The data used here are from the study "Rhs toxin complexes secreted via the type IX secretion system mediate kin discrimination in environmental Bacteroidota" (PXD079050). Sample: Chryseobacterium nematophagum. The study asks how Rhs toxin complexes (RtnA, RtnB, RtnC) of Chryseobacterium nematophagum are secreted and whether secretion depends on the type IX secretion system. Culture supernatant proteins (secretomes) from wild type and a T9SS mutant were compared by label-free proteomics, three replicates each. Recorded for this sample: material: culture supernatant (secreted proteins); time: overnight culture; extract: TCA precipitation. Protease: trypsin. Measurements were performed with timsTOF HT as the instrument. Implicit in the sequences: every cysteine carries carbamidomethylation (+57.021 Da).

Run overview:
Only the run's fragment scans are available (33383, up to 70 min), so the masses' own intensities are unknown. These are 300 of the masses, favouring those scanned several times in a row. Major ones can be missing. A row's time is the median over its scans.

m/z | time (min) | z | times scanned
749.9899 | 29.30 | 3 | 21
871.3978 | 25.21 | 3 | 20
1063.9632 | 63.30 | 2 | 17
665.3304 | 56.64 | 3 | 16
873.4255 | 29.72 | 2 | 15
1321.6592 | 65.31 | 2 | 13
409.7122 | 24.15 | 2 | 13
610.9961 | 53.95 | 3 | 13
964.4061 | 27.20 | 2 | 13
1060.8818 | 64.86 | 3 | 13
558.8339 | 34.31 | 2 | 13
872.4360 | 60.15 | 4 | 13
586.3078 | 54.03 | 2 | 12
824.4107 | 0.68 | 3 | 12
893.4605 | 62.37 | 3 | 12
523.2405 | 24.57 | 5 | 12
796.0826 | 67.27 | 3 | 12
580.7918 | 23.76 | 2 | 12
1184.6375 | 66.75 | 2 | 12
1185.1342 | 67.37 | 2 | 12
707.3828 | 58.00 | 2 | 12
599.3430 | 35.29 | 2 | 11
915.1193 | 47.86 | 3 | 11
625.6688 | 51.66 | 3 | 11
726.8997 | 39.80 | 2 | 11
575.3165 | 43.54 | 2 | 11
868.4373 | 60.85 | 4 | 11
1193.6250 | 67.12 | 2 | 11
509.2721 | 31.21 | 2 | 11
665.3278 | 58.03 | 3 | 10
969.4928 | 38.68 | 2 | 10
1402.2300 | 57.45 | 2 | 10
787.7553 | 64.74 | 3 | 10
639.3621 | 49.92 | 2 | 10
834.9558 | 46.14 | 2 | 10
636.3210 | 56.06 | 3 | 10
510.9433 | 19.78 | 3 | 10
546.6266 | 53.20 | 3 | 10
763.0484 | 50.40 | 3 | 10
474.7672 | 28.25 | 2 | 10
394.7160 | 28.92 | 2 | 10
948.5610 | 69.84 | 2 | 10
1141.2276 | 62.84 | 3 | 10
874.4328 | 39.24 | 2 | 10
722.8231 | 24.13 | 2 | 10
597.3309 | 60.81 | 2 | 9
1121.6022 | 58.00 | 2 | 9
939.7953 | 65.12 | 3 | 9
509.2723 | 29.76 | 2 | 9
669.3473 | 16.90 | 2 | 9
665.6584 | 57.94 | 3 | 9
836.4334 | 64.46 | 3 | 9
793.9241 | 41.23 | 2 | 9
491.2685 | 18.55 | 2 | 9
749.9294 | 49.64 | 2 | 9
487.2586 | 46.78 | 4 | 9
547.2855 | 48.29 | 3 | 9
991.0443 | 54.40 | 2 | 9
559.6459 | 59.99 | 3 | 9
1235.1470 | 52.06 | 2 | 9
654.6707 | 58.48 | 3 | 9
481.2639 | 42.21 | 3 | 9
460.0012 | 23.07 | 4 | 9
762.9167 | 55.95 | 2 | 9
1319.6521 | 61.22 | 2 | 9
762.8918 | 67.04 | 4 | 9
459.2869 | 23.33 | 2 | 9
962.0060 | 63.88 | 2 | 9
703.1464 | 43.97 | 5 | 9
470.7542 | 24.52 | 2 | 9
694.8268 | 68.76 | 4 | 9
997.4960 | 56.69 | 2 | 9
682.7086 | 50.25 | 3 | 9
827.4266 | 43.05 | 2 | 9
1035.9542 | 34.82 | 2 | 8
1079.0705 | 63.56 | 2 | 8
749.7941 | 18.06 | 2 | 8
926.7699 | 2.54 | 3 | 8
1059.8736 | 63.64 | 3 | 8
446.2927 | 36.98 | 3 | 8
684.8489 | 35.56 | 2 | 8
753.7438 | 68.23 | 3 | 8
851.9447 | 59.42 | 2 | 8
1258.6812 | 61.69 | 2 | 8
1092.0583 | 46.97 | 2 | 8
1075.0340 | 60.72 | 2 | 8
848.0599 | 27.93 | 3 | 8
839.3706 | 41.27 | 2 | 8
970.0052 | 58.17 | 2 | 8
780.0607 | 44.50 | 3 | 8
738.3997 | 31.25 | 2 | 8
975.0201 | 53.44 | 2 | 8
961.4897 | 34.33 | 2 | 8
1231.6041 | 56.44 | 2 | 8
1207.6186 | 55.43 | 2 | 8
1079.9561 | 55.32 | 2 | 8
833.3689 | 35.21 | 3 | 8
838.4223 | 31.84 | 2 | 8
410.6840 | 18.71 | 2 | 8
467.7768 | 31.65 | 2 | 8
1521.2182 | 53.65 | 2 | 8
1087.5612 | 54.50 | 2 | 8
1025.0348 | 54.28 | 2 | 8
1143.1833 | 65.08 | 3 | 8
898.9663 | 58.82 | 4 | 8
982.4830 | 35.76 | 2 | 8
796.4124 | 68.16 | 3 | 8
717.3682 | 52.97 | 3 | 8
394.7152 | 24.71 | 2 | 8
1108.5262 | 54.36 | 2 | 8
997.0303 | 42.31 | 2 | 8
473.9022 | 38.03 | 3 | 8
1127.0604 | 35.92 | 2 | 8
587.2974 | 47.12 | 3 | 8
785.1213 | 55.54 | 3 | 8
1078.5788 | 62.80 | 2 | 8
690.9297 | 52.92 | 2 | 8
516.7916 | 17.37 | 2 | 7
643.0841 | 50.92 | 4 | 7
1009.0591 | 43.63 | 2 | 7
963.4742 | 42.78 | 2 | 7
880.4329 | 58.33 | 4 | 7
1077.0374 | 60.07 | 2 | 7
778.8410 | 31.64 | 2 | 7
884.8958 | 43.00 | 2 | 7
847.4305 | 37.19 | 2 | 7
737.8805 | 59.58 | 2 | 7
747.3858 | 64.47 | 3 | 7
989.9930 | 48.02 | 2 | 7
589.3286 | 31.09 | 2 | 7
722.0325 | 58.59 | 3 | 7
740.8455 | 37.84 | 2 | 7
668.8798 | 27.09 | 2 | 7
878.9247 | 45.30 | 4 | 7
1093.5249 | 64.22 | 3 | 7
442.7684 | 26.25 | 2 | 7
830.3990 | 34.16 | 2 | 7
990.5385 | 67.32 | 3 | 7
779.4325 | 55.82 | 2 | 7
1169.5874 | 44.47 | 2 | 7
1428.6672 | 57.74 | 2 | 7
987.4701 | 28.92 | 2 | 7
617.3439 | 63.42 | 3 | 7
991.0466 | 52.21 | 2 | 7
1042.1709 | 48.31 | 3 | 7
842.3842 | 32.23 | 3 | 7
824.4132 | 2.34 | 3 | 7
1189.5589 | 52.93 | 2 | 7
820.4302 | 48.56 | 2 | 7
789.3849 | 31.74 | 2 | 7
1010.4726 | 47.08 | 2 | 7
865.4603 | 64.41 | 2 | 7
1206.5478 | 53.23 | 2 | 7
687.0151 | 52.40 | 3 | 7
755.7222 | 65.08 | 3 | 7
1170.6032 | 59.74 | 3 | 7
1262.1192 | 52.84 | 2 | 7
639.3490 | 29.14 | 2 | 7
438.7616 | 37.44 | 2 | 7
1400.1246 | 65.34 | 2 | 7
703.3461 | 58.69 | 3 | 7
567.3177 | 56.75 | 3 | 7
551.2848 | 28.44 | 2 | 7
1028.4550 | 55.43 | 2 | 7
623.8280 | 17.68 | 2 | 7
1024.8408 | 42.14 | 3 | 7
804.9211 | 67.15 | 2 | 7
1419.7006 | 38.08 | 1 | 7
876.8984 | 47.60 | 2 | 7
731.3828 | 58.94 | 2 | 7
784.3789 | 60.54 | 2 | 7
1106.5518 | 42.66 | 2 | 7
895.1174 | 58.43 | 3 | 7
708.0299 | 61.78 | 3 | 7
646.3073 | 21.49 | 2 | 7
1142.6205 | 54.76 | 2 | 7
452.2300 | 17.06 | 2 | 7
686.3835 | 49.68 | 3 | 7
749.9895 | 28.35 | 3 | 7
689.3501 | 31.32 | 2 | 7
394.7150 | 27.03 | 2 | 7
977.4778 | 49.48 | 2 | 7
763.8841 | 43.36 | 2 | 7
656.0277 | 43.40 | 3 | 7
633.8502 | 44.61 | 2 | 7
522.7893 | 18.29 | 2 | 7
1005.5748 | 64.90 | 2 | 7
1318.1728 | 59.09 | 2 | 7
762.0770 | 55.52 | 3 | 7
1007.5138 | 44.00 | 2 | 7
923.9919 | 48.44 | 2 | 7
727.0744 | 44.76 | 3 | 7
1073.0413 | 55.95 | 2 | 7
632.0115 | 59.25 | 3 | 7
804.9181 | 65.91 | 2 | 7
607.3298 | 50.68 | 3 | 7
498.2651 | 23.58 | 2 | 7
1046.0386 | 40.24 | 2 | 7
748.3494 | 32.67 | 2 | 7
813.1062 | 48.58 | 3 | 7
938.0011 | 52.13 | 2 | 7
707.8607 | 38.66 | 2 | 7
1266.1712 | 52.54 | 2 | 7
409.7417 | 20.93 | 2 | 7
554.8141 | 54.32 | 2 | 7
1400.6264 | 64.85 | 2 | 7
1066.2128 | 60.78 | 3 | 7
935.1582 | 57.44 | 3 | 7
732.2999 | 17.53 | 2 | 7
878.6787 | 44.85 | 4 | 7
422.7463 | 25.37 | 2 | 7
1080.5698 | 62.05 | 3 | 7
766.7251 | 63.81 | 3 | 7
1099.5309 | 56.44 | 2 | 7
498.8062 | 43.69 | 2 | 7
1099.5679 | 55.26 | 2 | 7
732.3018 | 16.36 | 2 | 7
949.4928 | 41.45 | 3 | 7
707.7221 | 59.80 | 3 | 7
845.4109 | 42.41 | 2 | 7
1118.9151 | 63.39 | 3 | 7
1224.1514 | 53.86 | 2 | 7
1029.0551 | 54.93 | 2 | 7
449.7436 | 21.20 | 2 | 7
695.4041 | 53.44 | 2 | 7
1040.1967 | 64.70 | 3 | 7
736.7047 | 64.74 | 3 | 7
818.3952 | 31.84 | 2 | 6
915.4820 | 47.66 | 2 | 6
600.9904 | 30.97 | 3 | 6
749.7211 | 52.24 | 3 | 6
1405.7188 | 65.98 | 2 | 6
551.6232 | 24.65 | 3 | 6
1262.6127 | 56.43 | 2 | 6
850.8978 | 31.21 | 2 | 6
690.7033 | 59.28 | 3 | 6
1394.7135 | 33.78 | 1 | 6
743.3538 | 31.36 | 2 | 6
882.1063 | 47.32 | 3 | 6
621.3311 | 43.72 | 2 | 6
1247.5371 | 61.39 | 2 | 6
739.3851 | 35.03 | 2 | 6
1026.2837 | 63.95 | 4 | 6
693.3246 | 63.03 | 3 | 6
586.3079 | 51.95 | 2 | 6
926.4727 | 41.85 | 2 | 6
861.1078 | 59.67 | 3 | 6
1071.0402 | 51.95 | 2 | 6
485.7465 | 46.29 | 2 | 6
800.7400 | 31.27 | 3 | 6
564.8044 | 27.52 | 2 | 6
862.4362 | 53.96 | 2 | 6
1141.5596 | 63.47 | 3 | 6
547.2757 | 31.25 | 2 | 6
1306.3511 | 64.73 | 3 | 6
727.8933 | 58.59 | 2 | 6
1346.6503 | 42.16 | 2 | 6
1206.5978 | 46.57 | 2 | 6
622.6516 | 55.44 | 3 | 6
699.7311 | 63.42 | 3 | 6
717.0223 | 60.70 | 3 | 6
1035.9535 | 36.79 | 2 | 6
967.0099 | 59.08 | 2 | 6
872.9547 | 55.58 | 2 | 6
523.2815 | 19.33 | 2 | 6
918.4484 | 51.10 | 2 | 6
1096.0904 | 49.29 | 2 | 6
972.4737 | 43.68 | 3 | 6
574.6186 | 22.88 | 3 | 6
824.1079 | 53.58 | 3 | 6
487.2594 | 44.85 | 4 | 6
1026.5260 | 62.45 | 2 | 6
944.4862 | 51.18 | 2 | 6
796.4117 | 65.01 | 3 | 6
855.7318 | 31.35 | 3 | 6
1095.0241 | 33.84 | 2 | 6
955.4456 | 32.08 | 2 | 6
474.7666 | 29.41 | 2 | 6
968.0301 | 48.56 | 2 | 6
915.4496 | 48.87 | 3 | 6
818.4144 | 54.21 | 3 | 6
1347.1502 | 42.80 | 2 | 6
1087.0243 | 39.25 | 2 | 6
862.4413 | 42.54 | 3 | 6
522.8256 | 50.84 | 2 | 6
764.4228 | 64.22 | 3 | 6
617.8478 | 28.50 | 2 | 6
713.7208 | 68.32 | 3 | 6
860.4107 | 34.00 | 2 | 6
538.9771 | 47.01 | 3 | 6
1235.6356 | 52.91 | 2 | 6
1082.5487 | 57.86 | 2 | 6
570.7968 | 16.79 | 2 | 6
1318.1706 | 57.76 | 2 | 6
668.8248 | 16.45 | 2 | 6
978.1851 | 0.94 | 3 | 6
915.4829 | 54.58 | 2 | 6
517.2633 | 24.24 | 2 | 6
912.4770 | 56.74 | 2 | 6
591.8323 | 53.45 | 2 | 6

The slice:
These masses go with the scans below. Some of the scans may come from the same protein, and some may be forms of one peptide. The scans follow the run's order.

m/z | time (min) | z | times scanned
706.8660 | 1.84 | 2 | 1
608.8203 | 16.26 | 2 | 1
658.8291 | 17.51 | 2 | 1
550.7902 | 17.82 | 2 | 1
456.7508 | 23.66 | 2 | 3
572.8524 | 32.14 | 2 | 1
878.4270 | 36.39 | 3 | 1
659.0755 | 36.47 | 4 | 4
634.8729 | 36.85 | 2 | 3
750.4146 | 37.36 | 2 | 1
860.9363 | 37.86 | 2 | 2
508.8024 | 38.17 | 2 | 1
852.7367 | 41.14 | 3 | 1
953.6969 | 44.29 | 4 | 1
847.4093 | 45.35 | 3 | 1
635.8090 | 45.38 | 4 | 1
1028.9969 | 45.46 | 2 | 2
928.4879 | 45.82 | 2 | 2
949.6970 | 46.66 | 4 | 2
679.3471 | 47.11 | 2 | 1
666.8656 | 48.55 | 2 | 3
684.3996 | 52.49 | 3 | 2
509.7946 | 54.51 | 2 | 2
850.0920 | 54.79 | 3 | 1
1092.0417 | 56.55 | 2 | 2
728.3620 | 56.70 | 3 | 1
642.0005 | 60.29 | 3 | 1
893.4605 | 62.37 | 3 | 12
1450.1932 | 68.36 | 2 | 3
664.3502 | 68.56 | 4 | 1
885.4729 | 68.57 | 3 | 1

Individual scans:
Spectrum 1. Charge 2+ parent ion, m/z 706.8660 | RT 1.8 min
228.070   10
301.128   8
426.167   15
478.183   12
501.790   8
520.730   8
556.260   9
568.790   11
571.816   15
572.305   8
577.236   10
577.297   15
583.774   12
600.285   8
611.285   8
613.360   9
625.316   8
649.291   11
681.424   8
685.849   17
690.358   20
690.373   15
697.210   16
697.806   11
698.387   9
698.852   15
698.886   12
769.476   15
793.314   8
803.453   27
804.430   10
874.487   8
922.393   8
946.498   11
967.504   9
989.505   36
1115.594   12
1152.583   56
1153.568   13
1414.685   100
Fragment ions: 426.167 (int FYD), 690.373 (y6), 803.453 (y7), 874.487 (y8), 989.505 (y9), 1152.583 (y10)
Assignment: IFYDALDVVETK (probable, 90%)

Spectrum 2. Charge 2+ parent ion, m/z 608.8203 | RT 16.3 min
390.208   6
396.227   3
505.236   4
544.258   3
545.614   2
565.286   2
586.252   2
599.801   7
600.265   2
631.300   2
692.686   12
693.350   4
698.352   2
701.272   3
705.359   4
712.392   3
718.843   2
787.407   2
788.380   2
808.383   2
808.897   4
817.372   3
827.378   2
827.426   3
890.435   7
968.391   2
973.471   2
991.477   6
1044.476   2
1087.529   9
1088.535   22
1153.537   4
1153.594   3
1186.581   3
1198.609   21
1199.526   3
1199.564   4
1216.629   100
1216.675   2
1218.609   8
Fragment ions: 390.208 (y4), 505.236 (y5), 599.801 (precursor-H2O++), 705.359 (y7), 712.392 (b7), 827.426 (b8), 890.435 (y9), 973.471 (y10-H2O), 991.477 (y10), 1088.535 (y11), 1216.629 (precursor)
Assignment: KPTGQSLN(+0.98)GSAR (confident, 99%)

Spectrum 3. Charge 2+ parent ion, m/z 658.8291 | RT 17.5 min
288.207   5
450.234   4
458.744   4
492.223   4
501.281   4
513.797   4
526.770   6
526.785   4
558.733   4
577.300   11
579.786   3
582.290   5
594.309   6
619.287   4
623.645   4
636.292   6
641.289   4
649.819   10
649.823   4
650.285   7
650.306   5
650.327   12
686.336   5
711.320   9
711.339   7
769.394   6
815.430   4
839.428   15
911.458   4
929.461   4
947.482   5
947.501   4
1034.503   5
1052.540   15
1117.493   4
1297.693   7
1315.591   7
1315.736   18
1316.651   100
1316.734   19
Fragment ions: 450.234 (y4-H2O), 526.770 (y9++), 577.300 (y10++), 582.290 (y5), 649.823 (precursor-H2O++), 711.339 (y6), 839.428 (y7), 1052.540 (y9), 1316.651 (precursor)
Assignment: YTNVKENTYGK (confident, 99%)

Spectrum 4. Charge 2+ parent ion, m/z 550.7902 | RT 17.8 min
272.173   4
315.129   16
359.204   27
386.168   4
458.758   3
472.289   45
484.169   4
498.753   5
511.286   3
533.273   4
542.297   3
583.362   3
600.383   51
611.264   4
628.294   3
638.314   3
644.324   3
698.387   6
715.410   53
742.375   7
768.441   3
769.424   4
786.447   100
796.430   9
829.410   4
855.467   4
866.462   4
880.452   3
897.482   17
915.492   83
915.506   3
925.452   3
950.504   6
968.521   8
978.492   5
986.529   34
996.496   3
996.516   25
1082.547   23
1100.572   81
Fragment ions: 272.173 (y2), 315.129 (b3), 359.204 (y3), 386.168 (b4), 472.289 (y4), 484.169 (b5-NH3), 583.362 (y5-NH3), 600.383 (y5), 698.387 (y6-NH3), 715.410 (y6), 742.375 (b7), 768.441 (y7-H2O), 769.424 (y7-NH3), 786.447 (y7), 829.410 (b8), 897.482 (y8-H2O), 915.492 (y8), 968.521 (y9-H2O), 986.529 (y9), 1100.572 (precursor)
Assignment: NAEADKISPR (confident, 99%)

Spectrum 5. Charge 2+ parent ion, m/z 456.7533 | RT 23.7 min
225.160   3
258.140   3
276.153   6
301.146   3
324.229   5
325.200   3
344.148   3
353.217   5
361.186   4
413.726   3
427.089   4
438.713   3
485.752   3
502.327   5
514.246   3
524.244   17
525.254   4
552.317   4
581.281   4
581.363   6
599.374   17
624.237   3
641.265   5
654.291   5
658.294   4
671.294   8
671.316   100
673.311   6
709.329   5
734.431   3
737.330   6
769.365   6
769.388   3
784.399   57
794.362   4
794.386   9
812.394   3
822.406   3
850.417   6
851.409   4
Fragment ions: 225.160 (b2-NH3), 361.186 (y3), 524.244 (y4), 552.317 (b4), 654.291 (y5-NH3), 671.316 (y5), 784.399 (y6)
Assignment: KLFYEGR (confident, 98%)

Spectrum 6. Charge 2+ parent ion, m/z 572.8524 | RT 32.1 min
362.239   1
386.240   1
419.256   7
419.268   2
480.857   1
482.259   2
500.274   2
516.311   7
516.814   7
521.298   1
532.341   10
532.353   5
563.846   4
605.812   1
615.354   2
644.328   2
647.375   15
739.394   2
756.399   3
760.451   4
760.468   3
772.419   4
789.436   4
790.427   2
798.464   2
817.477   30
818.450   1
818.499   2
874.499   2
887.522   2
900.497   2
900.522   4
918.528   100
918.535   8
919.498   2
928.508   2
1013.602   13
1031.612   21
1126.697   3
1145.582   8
Fragment ions: 362.239 (y3), 386.240 (int LGSK), 419.256 (y4), 516.311 (y10++), 516.814 (y10++ iso1), 532.341 (y5), 563.846 (precursor-H2O++), 647.375 (y6), 760.451 (y7), 817.477 (y8), 900.522 (y9-H2O), 918.528 (y9), 1013.602 (y10-H2O), 1031.612 (y10)
Assignment: ILTGLDLGSKK (confident, 99%)

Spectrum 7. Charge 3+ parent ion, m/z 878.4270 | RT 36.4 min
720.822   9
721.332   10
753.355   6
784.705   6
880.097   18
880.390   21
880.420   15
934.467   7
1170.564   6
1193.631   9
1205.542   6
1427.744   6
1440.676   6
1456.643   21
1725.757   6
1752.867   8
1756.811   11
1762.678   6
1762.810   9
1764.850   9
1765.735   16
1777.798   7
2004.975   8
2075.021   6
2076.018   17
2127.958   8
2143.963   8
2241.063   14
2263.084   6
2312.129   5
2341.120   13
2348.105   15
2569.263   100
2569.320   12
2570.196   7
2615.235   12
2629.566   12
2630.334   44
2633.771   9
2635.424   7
Fragment ions: 720.822 (b15++), 934.467 (y17++), 1170.564 (b24++), 1193.631 (y11), 1427.744 (y13), 2004.975 (y18), 2076.018 (y19), 2127.958 (b22), 2241.063 (b23)
Assignment: GGGLSADAHHMTAPHPEGLGAYLVM(+15.99)K (probable, 90%)

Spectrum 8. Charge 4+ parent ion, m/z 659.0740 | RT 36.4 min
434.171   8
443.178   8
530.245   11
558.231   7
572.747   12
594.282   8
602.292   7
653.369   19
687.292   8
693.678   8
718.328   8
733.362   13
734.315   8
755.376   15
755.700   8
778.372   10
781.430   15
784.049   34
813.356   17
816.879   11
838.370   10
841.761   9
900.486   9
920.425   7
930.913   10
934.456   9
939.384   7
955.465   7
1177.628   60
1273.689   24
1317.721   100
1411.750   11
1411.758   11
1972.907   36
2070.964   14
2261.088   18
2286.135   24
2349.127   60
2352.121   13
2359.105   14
Fragment ions: 653.369 (y5), 781.430 (y7), 934.456 (y17++), 1177.628 (y11), 1411.750 (y13), 2349.127 (y22)
Assignment: GGGLSADAHHM(+15.99)TAPHPEGLGAYLVMK (possible, 60%)

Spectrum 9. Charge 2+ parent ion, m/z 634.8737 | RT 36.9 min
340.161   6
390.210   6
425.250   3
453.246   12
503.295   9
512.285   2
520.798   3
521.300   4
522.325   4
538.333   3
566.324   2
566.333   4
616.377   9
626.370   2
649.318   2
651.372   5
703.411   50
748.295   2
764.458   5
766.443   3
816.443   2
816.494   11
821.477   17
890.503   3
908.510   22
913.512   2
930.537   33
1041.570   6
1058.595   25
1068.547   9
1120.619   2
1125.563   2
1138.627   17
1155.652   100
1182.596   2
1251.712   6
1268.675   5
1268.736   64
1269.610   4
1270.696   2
Fragment ions: 340.161 (int PQN), 390.210 (y3), 425.250 (a4), 453.246 (b4), 503.295 (y4), 520.798 (y9-H2O++), 521.300 (y9-H2O++ iso1), 538.333 (a5), 566.333 (b5), 616.377 (y5), 703.411 (y6), 766.443 (b7), 816.494 (y7), 913.512 (y8-NH3), 930.537 (y8), 1041.570 (y9-NH3), 1058.595 (y9), 1138.627 (y10-NH3), 1155.652 (y10), 1268.736 (precursor)
Assignment: IPQNISIITNR (confident, 99%)
Another precursor seems to contribute: SGGCSGLEYVLK/2 at m/z 635.31, with 522.325 (y4), 651.372 (y5), 748.295 (b8), 764.458 (y6), 821.477 (y7), 908.510 (y8), 1068.547 (y9), 1125.563 (y10)

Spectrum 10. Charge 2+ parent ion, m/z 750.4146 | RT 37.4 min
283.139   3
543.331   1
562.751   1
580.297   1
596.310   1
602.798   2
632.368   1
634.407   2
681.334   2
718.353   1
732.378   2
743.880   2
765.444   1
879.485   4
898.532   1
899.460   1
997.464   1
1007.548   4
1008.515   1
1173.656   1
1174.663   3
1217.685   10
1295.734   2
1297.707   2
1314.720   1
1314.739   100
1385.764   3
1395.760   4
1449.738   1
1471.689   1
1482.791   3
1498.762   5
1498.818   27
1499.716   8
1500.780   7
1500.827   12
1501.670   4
Fragment ions: 283.139 (b3), 634.407 (y5), 718.353 (b7-NH3), 765.444 (y6), 879.485 (y7), 1007.548 (y8), 1217.685 (y10), 1297.707 (y11-NH3), 1314.739 (y11), 1385.764 (y12)
Assignment: NAPPIQNMAFLKR (confident, 99%)

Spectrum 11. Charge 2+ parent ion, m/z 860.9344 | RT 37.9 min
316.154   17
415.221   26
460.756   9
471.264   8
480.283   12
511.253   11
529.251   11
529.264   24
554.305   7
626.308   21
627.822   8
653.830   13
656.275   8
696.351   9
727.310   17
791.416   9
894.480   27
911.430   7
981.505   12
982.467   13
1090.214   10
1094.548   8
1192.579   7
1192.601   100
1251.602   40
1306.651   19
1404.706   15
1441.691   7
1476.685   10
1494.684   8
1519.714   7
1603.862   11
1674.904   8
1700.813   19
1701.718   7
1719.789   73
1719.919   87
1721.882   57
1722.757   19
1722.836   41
Fragment ions: 316.154 (b3), 415.221 (b4), 480.283 (y4), 511.253 (b5-H2O), 529.264 (b5), 653.830 (y12++), 894.480 (y8), 981.505 (y9), 1192.601 (y11), 1306.651 (y12)
Assignment: TDVVNPNSPM(+15.99)GLGYLK (probable, 90%)

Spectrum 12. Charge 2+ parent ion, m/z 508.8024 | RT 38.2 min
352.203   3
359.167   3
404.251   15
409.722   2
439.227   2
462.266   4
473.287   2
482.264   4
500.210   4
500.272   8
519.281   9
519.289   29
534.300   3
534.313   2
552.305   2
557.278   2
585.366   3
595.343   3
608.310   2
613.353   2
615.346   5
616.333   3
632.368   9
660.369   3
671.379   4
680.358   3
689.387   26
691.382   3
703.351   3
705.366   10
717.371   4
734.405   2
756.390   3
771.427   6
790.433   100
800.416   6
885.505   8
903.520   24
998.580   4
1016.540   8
Relative to scan 6, this peptide measures about 128.10 Da lighter. Shifted by that mass: scan 6's y5 to 404.251 (y4 here), y6 to 519.281 (y5 here), y8 to 689.387 (y7 here), y9 to 790.433 (y8 here), y10 to 903.520 (y9 here).
Fragment ions: 404.251 (y4), 519.281 (y5), 585.366 (a6), 595.343 (b6-H2O), 613.353 (b6), 615.346 (y6-NH3), 632.368 (y6), 671.379 (y7-H2O), 689.387 (y7), 790.433 (y8), 885.505 (y9-H2O), 903.520 (y9)
Assignment: ILTGLDLGSK (confident, 99%)

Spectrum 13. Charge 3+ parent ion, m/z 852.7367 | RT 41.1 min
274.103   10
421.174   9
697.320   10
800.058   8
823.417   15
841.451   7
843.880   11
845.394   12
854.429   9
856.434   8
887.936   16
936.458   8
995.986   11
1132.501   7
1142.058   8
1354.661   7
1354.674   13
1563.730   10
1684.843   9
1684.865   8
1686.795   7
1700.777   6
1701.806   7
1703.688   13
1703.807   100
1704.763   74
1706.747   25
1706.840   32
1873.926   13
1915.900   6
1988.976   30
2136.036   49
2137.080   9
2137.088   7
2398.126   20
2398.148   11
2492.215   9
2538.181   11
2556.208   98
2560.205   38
Fragment ions: 274.103 (b3), 421.174 (b4), 823.417 (y14++), 887.936 (y15++), 1132.501 (b20-H2O++), 1142.058 (y19++), 1354.661 (y12), 1873.926 (y16), 1988.976 (y17), 2136.036 (y18), 2398.126 (y20), 2556.208 (precursor)
Assignment: SADFFDVEKYPSM(+15.99)EFNSASIKK (probable, 90%)

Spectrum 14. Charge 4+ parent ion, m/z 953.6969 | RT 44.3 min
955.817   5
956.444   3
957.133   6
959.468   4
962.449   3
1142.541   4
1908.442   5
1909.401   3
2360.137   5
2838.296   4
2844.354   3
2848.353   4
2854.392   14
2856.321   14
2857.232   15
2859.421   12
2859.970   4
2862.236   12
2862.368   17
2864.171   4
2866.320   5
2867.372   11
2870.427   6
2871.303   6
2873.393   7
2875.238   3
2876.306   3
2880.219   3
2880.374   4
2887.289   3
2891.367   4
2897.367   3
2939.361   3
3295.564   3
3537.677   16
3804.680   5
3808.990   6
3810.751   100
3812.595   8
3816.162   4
Fragment ions: 2360.137 (y23-CH4SO), 2838.296 (y27), 2862.236 (b27-H2O), 2880.219 (b27), 2939.361 (y28), 3295.564 (y32), 3537.677 (y34)
Assignment: NCLEDAGLTADEVDHINM(+15.99)HGTSTPLGDIAESNAISK (possible, 60%)

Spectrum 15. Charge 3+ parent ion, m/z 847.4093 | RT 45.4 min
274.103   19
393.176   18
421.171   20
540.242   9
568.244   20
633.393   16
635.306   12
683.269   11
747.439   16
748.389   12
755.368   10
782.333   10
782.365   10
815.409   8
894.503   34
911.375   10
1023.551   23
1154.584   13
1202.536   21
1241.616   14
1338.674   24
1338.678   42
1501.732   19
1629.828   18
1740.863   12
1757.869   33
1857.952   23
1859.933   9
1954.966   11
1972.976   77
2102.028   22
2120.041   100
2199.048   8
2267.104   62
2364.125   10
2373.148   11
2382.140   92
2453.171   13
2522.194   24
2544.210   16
Compared with scan 13, the neutral mass is about 15.98 Da lighter. Recurring here: scan 13's b3 and b4. Moved by the same mass, divided by the ion's charge: that scan's y12 to 1338.674, y14++ to 815.409, y16 to 1857.952, y17 to 1972.976, y18 to 2120.041.
Fragment ions: 274.103 (b3), 393.176 (a4), 421.171 (b4), 540.242 (a5), 568.244 (b5), 633.393 (y6), 683.269 (b6), 747.439 (y7), 782.333 (b7), 815.409 (y14++), 894.503 (y8), 911.375 (b8), 1023.551 (y9), 1154.584 (y10), 1202.536 (b10), 1241.616 (y11), 1338.674 (y12), 1501.732 (y13), 1629.828 (y14), 1740.863 (y15-H2O), 1857.952 (y16), 1954.966 (y17-H2O), 1972.976 (y17), 2102.028 (y18-H2O), 2120.041 (y18), 2267.104 (y19), 2364.125 (y20-H2O), 2382.140 (y20), 2453.171 (y21)
Assignment: SADFFDVEKYPSMEFNSASIKK (confident, 99%)

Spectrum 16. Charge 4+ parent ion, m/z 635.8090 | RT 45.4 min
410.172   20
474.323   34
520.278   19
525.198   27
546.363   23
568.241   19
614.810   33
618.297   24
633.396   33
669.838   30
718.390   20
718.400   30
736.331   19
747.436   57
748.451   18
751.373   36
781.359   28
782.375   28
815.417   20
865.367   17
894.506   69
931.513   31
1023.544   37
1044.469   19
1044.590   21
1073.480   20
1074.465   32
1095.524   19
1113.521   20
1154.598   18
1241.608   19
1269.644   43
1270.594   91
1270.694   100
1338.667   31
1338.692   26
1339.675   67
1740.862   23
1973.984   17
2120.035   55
The same neutral mass as scan 15, at another charge and at about the same time. Recurring here: scan 15's y7, y8, y9, y10, y11, y12, y14++ and y18.
Fragment ions: 410.172 (int DFF), 520.278 (int VEKY), 525.198 (int DFFD), 546.363 (y5), 568.241 (b5), 633.396 (y6), 669.838 (y12++), 747.436 (y7), 751.373 (y13++), 815.417 (y14++), 894.506 (y8), 1023.544 (y9), 1154.598 (y10), 1241.608 (y11), 1338.667 (y12), 1740.862 (y15-H2O), 2120.035 (y18)
Assignment: SADFFDVEKYPSMEFNSASIKK (confident, 99%)

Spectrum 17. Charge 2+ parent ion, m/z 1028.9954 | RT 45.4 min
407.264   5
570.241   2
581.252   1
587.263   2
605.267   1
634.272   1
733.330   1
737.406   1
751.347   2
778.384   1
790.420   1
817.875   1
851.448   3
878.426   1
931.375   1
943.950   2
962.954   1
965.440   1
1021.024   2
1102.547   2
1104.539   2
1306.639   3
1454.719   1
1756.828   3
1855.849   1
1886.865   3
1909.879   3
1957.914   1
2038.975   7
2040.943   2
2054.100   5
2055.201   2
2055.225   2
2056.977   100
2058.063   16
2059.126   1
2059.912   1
Fragment ions: 407.264 (y3), 733.330 (b7-H2O), 737.406 (y6), 751.347 (b7), 851.448 (y7), 878.426 (y16++), 943.950 (y17++), 1102.547 (y10), 1306.639 (y12), 1886.865 (y17), 1957.914 (y18), 2056.977 (precursor)
Assignment: VAMSNTFGFGGHNACVLFK (probable, 90%)

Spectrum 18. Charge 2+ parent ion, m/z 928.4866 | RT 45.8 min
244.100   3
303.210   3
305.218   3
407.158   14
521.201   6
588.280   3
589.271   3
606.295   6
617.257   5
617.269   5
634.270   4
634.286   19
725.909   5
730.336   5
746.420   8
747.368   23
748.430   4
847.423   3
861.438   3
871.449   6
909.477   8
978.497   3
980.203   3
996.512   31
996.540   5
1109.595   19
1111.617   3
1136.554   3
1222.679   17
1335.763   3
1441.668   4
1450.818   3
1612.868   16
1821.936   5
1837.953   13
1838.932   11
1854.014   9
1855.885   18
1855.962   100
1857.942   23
Fragment ions: none made
Assignment: not identified

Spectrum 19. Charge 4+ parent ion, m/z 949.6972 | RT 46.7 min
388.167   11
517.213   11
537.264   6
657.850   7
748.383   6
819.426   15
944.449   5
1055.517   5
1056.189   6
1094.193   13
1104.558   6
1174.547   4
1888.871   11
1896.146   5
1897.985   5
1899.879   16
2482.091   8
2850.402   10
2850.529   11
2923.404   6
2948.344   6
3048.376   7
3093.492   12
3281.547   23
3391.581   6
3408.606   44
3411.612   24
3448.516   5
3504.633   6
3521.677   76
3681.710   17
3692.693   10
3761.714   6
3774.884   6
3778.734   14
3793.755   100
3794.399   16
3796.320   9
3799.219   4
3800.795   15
Fragment ions: 388.167 (b3), 517.213 (b4), 657.850 (y13++), 748.383 (y7), 819.426 (y8), 1055.517 (y31+++), 1104.558 (y11), 2482.091 (b23), 2923.404 (y28), 3048.376 (b29), 3093.492 (y30), 3391.581 (y33-NH3), 3408.606 (y33), 3504.633 (y34-NH3), 3521.677 (y34), 3681.710 (y35)
Assignment: NCLEDAGLTADEVDHINMHGTSTPLGDIAESNAISK (probable, 90%)

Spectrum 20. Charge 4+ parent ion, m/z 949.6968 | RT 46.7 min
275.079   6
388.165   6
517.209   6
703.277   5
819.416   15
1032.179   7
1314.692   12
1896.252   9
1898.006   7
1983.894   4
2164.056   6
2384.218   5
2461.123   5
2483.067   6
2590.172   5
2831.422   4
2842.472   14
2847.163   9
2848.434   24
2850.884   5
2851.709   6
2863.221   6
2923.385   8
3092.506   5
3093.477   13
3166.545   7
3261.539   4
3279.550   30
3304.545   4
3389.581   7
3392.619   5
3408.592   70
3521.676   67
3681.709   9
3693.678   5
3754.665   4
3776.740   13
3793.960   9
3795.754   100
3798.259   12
Same precursor as scan 19 and at about the same time. The peaks in common include scan 19's b3, b4, y8, y28, y30, y33, y34 and y35.
Fragment ions: 275.079 (b2), 388.165 (b3), 517.209 (b4), 703.277 (b6), 819.416 (y8), 1314.692 (y13), 2923.385 (y28), 3093.477 (y30), 3261.539 (y32-H2O), 3279.550 (y32), 3408.592 (y33), 3521.676 (y34), 3681.709 (y35), 3795.754 (precursor)
Assignment: NCLEDAGLTADEVDHINMHGTSTPLGDIAESNAISK (possible, 60%)

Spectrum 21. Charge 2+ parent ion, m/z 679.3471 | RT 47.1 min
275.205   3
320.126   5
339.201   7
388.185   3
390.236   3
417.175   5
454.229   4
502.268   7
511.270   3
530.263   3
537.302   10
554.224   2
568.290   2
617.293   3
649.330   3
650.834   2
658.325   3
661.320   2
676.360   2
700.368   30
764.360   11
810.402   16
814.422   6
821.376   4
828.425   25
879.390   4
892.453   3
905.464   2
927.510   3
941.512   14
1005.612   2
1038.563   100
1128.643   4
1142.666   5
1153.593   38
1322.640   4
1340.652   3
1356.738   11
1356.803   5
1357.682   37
Fragment ions: 275.205 (y2), 320.126 (b3), 339.201 (int PLQ), 390.236 (y3), 417.175 (b4), 454.229 (int DPLQ), 502.268 (a5), 511.270 (y8-NH3++), 530.263 (b5), 537.302 (y4), 554.224 (int QYFD), 568.290 (y9-H2O++), 650.834 (y10++), 658.325 (b6), 700.368 (y5), 764.360 (int PLQYFD), 821.376 (b7), 828.425 (y6), 941.512 (y7), 1038.563 (y8), 1153.593 (y9), 1357.682 (precursor)
Assignment: GFDPLQYFDKK (confident, 99%)

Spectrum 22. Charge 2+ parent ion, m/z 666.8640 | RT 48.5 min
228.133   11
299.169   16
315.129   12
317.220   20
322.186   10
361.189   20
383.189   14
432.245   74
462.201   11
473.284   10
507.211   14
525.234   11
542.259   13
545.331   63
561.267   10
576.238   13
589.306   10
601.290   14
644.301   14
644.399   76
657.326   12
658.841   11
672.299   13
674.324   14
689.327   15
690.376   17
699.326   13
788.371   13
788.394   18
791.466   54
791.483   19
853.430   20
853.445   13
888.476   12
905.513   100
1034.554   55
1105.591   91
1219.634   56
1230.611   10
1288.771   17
Fragment ions: 228.133 (b2), 299.169 (b3), 315.129 (int NAE), 317.220 (y3), 361.189 (int NFV), 432.245 (y4), 462.201 (int AENF), 525.234 (b5-NH3), 542.259 (b5), 545.331 (y5), 644.399 (y6), 672.299 (b6-NH3), 689.327 (b6), 788.394 (b7), 791.466 (y7), 888.476 (y8-NH3), 905.513 (y8), 1034.554 (y9), 1105.591 (y10), 1219.634 (y11)
Assignment: INAENFVIDLGK (confident, 99%)

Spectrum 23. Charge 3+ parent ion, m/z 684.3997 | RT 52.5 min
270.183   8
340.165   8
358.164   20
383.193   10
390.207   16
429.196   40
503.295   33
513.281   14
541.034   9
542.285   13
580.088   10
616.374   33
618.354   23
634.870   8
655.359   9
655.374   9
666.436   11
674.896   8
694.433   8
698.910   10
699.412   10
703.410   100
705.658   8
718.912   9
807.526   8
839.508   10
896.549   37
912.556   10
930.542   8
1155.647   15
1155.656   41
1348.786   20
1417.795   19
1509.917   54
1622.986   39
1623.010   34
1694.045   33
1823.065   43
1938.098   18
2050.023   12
Relative to scan 9, this peptide measures about 782.44 Da heavier. Shared peaks include scan 9's y3, y4, y5, y6, y8 and y10. Moved by the same mass: scan 9's b5 to 1348.786 (b12 here).
Fragment ions: 358.164 (b3), 390.207 (y3), 429.196 (b4), 503.295 (y4), 542.285 (b5), 616.374 (y5), 618.354 (b11++), 634.870 (y11++), 655.359 (b6), 674.896 (b12++), 698.910 (y12++), 699.412 (y12++ iso1), 703.410 (y6), 896.549 (b8), 930.542 (y8), 1155.647 (y10), 1348.786 (b12), 1417.795 (b13-H2O), 1509.917 (y13), 1622.986 (y14), 1694.045 (y15), 1823.065 (y16), 1938.098 (y17)
Assignment: LDEALIKIPQNISIITNR (confident, 99%)

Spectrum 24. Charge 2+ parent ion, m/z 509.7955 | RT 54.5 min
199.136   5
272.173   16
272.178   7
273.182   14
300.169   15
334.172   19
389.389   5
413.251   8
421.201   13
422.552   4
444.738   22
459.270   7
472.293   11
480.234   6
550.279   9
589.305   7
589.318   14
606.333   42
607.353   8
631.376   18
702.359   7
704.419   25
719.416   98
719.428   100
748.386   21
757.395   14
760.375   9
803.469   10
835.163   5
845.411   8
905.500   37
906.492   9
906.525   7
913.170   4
Fragment ions: 272.178 (a2), 300.169 (b2), 413.251 (b3), 444.738 (y7-NH3++), 459.270 (y4), 589.305 (y5-NH3), 606.333 (y5), 719.416 (y6), 905.500 (y7)
Assignment: IWLFGNLR (confident, 99%)

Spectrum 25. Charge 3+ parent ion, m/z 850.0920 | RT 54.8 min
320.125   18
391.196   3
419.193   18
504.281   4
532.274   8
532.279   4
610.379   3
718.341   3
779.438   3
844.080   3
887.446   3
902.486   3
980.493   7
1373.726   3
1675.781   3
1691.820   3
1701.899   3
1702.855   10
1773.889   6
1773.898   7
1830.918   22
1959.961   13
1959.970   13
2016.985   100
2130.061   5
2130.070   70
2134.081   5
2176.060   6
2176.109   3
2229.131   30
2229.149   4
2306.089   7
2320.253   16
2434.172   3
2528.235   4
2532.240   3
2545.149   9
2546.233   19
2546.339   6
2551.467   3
Fragment ions: 320.125 (b3), 391.196 (a4), 419.193 (b4), 504.281 (a5), 532.274 (b5), 610.379 (y5), 718.341 (b7), 844.080 (precursor-H2O+++), 887.446 (y15++), 902.486 (y7), 980.493 (y17++), 1702.855 (y14), 1773.898 (y15), 1830.918 (y16), 1959.961 (y17), 2016.985 (y18), 2130.061 (y19), 2229.131 (y20)
Assignment: DGFVLGEGAGCIVLEEYEHAVKR (probable, 90%)

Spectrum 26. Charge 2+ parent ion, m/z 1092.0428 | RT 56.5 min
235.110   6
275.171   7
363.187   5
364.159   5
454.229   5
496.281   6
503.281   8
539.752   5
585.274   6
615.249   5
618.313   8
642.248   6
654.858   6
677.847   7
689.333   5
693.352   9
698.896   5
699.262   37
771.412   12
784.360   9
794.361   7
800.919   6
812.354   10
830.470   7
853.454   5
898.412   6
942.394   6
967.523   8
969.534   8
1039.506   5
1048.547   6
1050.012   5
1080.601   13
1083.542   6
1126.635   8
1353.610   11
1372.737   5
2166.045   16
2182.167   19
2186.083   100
Fragment ions: 235.110 (b2), 275.171 (y3), 503.281 (y5), 618.313 (y6), 642.248 (b5), 677.847 (y12-NH3++), 699.262 (b6), 771.412 (y14++), 812.354 (b7), 830.470 (y8), 967.523 (y9), 1039.506 (y18-H2O++), 1080.601 (y10), 1083.542 (precursor-NH3++), 1353.610 (b11)
Assignment: SFEDYGIQYLHLVDLDGAK (confident, 99%)

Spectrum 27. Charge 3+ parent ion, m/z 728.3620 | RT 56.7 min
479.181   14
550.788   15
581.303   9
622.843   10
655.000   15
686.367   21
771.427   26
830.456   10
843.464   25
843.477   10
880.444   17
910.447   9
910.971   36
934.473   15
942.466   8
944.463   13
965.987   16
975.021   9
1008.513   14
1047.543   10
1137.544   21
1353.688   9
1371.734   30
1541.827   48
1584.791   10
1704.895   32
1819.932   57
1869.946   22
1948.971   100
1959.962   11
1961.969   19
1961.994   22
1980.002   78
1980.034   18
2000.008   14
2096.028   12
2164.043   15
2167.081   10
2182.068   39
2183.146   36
Fragment ions: 479.181 (b4), 686.367 (y12++), 771.427 (y14++), 830.456 (y8), 910.447 (y16++), 965.987 (y17-H2O++), 1371.734 (y12), 1541.827 (y14), 1704.895 (y15), 1819.932 (y16), 1948.971 (y17), 2096.028 (y18)
Assignment: SFEDYGIQYLHLVDLDGAK (probable, 90%)

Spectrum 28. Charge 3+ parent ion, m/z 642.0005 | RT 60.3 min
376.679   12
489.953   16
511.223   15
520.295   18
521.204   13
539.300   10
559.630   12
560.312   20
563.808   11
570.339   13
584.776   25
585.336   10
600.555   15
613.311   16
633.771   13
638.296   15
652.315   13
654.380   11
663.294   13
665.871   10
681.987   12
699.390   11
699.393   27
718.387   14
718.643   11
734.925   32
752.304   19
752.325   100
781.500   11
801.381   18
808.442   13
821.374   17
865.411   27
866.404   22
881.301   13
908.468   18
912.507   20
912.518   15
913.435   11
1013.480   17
Fragment ions: 699.393 (y6), 752.325 (b7), 865.411 (b8), 912.518 (y8)
Assignment: HGVDIDDIFNVNDILPK (probable, 90%)

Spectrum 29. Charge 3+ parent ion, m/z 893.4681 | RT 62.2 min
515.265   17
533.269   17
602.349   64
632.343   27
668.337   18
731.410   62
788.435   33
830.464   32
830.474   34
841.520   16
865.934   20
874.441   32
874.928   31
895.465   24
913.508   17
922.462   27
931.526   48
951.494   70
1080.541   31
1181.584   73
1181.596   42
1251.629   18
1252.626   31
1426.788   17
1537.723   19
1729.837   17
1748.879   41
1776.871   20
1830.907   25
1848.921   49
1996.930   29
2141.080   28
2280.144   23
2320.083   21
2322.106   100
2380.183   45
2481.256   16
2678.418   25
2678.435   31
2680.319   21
Fragment ions: 602.349 (y5), 731.410 (b8), 788.435 (y6), 830.474 (b9), 865.934 (y15-NH3++), 874.441 (y15++), 913.508 (b10-H2O), 931.526 (b10), 951.494 (y7), 1080.541 (y8), 1181.584 (y9), 1252.626 (y10), 1426.788 (b15), 1537.723 (y13), 1729.837 (y15-H2O), 1830.907 (y16-H2O), 1848.921 (y16), 2280.144 (y21), 2320.083 (b22)
Assignment: VVVTGFGAVTPIGNNATEYWENLVK (confident, 99%)

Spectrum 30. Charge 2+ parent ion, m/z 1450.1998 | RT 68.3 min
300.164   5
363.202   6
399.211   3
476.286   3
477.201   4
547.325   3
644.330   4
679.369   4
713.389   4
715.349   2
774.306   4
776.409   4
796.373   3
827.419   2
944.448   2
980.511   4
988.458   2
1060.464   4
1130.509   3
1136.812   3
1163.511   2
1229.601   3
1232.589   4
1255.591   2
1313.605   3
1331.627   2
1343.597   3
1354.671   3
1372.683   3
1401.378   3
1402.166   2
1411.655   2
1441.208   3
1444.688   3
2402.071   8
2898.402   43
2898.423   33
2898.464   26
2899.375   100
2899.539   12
Fragment ions: 363.202 (y3), 476.286 (y4), 547.325 (y5), 715.349 (b7), 988.458 (b10), 1130.509 (b12), 1229.601 (b13), 1255.591 (y12), 1354.671 (y13), 1411.655 (y14), 1441.208 (precursor-H2O++), 2402.071 (y25), 2899.375 (precursor)
Assignment: ADVIVCGGSEAAVTASGVGGFNAMMALSTR (probable, 90%)

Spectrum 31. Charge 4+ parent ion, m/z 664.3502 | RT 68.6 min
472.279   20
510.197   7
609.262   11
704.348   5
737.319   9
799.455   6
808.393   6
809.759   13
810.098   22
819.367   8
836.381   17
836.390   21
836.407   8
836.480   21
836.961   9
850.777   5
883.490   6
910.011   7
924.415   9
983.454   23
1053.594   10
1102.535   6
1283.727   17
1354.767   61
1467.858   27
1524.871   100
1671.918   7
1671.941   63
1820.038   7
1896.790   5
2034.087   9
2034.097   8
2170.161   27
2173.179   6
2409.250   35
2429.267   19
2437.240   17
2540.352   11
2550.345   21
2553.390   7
Fragment ions: 472.279 (y4), 510.197 (int EQHD), 737.319 (b6), 799.455 (y7), 808.393 (a7), 809.759 (y21+++), 810.098 (y21+++ iso1), 819.367 (b7-NH3), 836.390 (b7), 836.480 (y15++), 910.011 (y16++), 983.454 (b8), 1283.727 (y11), 1354.767 (y12), 1467.858 (y13), 1524.871 (y14), 1671.941 (y15), 2170.161 (y19), 2409.250 (y21-H2O), 2540.352 (y22)
Assignment: NIEQHDVFFGIAENLKDLVPDIK (confident, 99%)

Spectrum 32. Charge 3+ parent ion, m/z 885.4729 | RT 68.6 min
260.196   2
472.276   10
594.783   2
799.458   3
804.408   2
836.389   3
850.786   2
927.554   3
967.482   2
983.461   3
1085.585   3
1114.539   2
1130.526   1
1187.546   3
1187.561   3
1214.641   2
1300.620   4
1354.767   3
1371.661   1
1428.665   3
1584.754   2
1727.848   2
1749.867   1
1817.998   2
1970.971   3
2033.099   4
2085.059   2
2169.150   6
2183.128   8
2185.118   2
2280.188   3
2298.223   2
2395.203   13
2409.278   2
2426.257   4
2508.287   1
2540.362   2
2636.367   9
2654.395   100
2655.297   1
The same neutral mass as scan 31, at another charge and at about the same time. Recurring here: that scan's b7, b8, y4, y7, y12 and y22.
Fragment ions: 260.196 (y2), 472.276 (y4), 799.458 (y7), 836.389 (b7), 927.554 (y8), 983.461 (b8), 1085.585 (y19++), 1130.526 (b9), 1187.546 (b10), 1300.620 (b11), 1354.767 (y12), 1371.661 (b12), 1727.848 (b15), 1970.971 (b17), 2033.099 (y18), 2183.128 (b19), 2280.188 (b20), 2298.223 (y20), 2395.203 (b21), 2409.278 (y21-H2O), 2508.287 (b22), 2540.362 (y22), 2654.395 (precursor)
Assignment: NIEQHDVFFGIAENLKDLVPDIK (confident, 99%)
Another precursor seems to contribute: ALGVGADAFYSLVDNEK/2 at m/z 884.95, with 804.408 (y7), 967.482 (y8), 1114.539 (y9), 1428.665 (y13), 1584.754 (y15)

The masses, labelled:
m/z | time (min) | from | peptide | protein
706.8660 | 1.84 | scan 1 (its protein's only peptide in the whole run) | IFYDALDVVETK | rpsG (rests on one peptide)
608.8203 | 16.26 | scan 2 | KPTGQSLN(+0.98)GSAR | TonB-dependent siderophore receptor (A0A3M7LGN4)
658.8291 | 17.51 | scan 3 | YTNVKENTYGK | TonB-dependent siderophore receptor (A0A3M7LGN4)
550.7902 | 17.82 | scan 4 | NAEADKISPR | TonB-dependent siderophore receptor (A0A3M7LGN4)
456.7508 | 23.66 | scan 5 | KLFYEGR | Cytochrome-c peroxidase (A0A3M7TCJ4)
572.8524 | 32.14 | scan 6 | ILTGLDLGSKK | TonB-dependent siderophore receptor (A0A3M7LGN4)
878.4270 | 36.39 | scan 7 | GGGLSADAHHMTAPHPEGLGAYLVM(+15.99)K | fabF
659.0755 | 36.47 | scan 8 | GGGLSADAHHM(+15.99)TAPHPEGLGAYLVMK (uncertain) | fabF, if the peptide is right
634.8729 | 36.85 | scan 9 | IPQNISIITNR | TonB-dependent siderophore receptor (A0A3M7LGN4)
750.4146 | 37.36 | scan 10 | NAPPIQNMAFLKR | Cytochrome-c peroxidase (A0A3M7TCJ4)
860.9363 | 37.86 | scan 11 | TDVVNPNSPM(+15.99)GLGYLK | DUF1543 domain-containing protein (A0A3M7LBR9)
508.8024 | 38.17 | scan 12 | ILTGLDLGSK | TonB-dependent siderophore receptor (A0A3M7LGN4)
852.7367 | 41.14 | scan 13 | SADFFDVEKYPSM(+15.99)EFNSASIKK | Polyisoprenoid-binding protein (A0A3M7L5X8)
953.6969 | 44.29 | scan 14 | NCLEDAGLTADEVDHINM(+15.99)HGTSTPLGDIAESNAISK (uncertain) | fabF, if the peptide is right
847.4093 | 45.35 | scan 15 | SADFFDVEKYPSMEFNSASIKK | Polyisoprenoid-binding protein (A0A3M7L5X8)
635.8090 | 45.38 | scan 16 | SADFFDVEKYPSMEFNSASIKK | Polyisoprenoid-binding protein (A0A3M7L5X8)
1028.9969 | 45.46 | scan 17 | VAMSNTFGFGGHNACVLFK | fabF
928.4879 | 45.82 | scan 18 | unknown | -
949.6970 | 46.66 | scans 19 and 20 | NCLEDAGLTADEVDHINMHGTSTPLGDIAESNAISK | fabF
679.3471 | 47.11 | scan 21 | GFDPLQYFDKK | fabF
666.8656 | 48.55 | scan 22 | INAENFVIDLGK | TonB-dependent siderophore receptor (A0A3M7LGN4)
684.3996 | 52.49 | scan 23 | LDEALIKIPQNISIITNR | TonB-dependent siderophore receptor (A0A3M7LGN4)
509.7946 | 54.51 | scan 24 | IWLFGNLR | Protein glutaminase domain-containing protein (A0A3M7TDC2)
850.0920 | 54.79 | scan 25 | DGFVLGEGAGCIVLEEYEHAVKR | fabF
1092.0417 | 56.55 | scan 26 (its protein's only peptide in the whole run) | SFEDYGIQYLHLVDLDGAK | hisA (rests on one peptide)
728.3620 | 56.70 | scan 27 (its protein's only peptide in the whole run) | SFEDYGIQYLHLVDLDGAK | hisA (rests on one peptide)
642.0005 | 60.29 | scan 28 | HGVDIDDIFNVNDILPK | DUF1543 domain-containing protein (A0A3M7LBR9)
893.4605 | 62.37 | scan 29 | VVVTGFGAVTPIGNNATEYWENLVK | fabF
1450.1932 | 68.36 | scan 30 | ADVIVCGGSEAAVTASGVGGFNAMMALSTR | fabF
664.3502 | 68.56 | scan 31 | NIEQHDVFFGIAENLKDLVPDIK | DUF1543 domain-containing protein (A0A3M7LBR9)
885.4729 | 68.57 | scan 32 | NIEQHDVFFGIAENLKDLVPDIK | DUF1543 domain-containing protein (A0A3M7LBR9)

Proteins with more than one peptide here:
- Scans 2, 3, 4, 6, 9, 12, 22 and 23: 8 peptides of TonB-dependent siderophore receptor (D1632_01600, A0A3M7LGN4). These scans cover residues 53-70, 163-174, 359-369, 448-468 and 546-557 of its 712 residues.
- Scans 5 and 10: 2 peptides of Cytochrome-c peroxidase (D1631_01690, A0A3M7TCJ4). These scans cover residues 65-71 and 109-121 of its 348 residues.
- Scans 7, 17, 19, 21, 25, 29 and 30: 7 peptides of 3-oxoacyl-[acyl-carrier-protein] synthase 2 (fabF, A0A3M7L5S0). These scans cover residues 6-30, 56-66, 183-212, 228-250, 260-321 and 394-412 of its 414 residues. Scans 8, 14 and 20 may belong here too.
- Scans 11, 28, 31 and 32: 3 peptides of DUF1543 domain-containing protein (D1632_07855, A0A3M7LBR9). These scans cover residues 16-38, 134-150 and 163-178 of its 183 residues.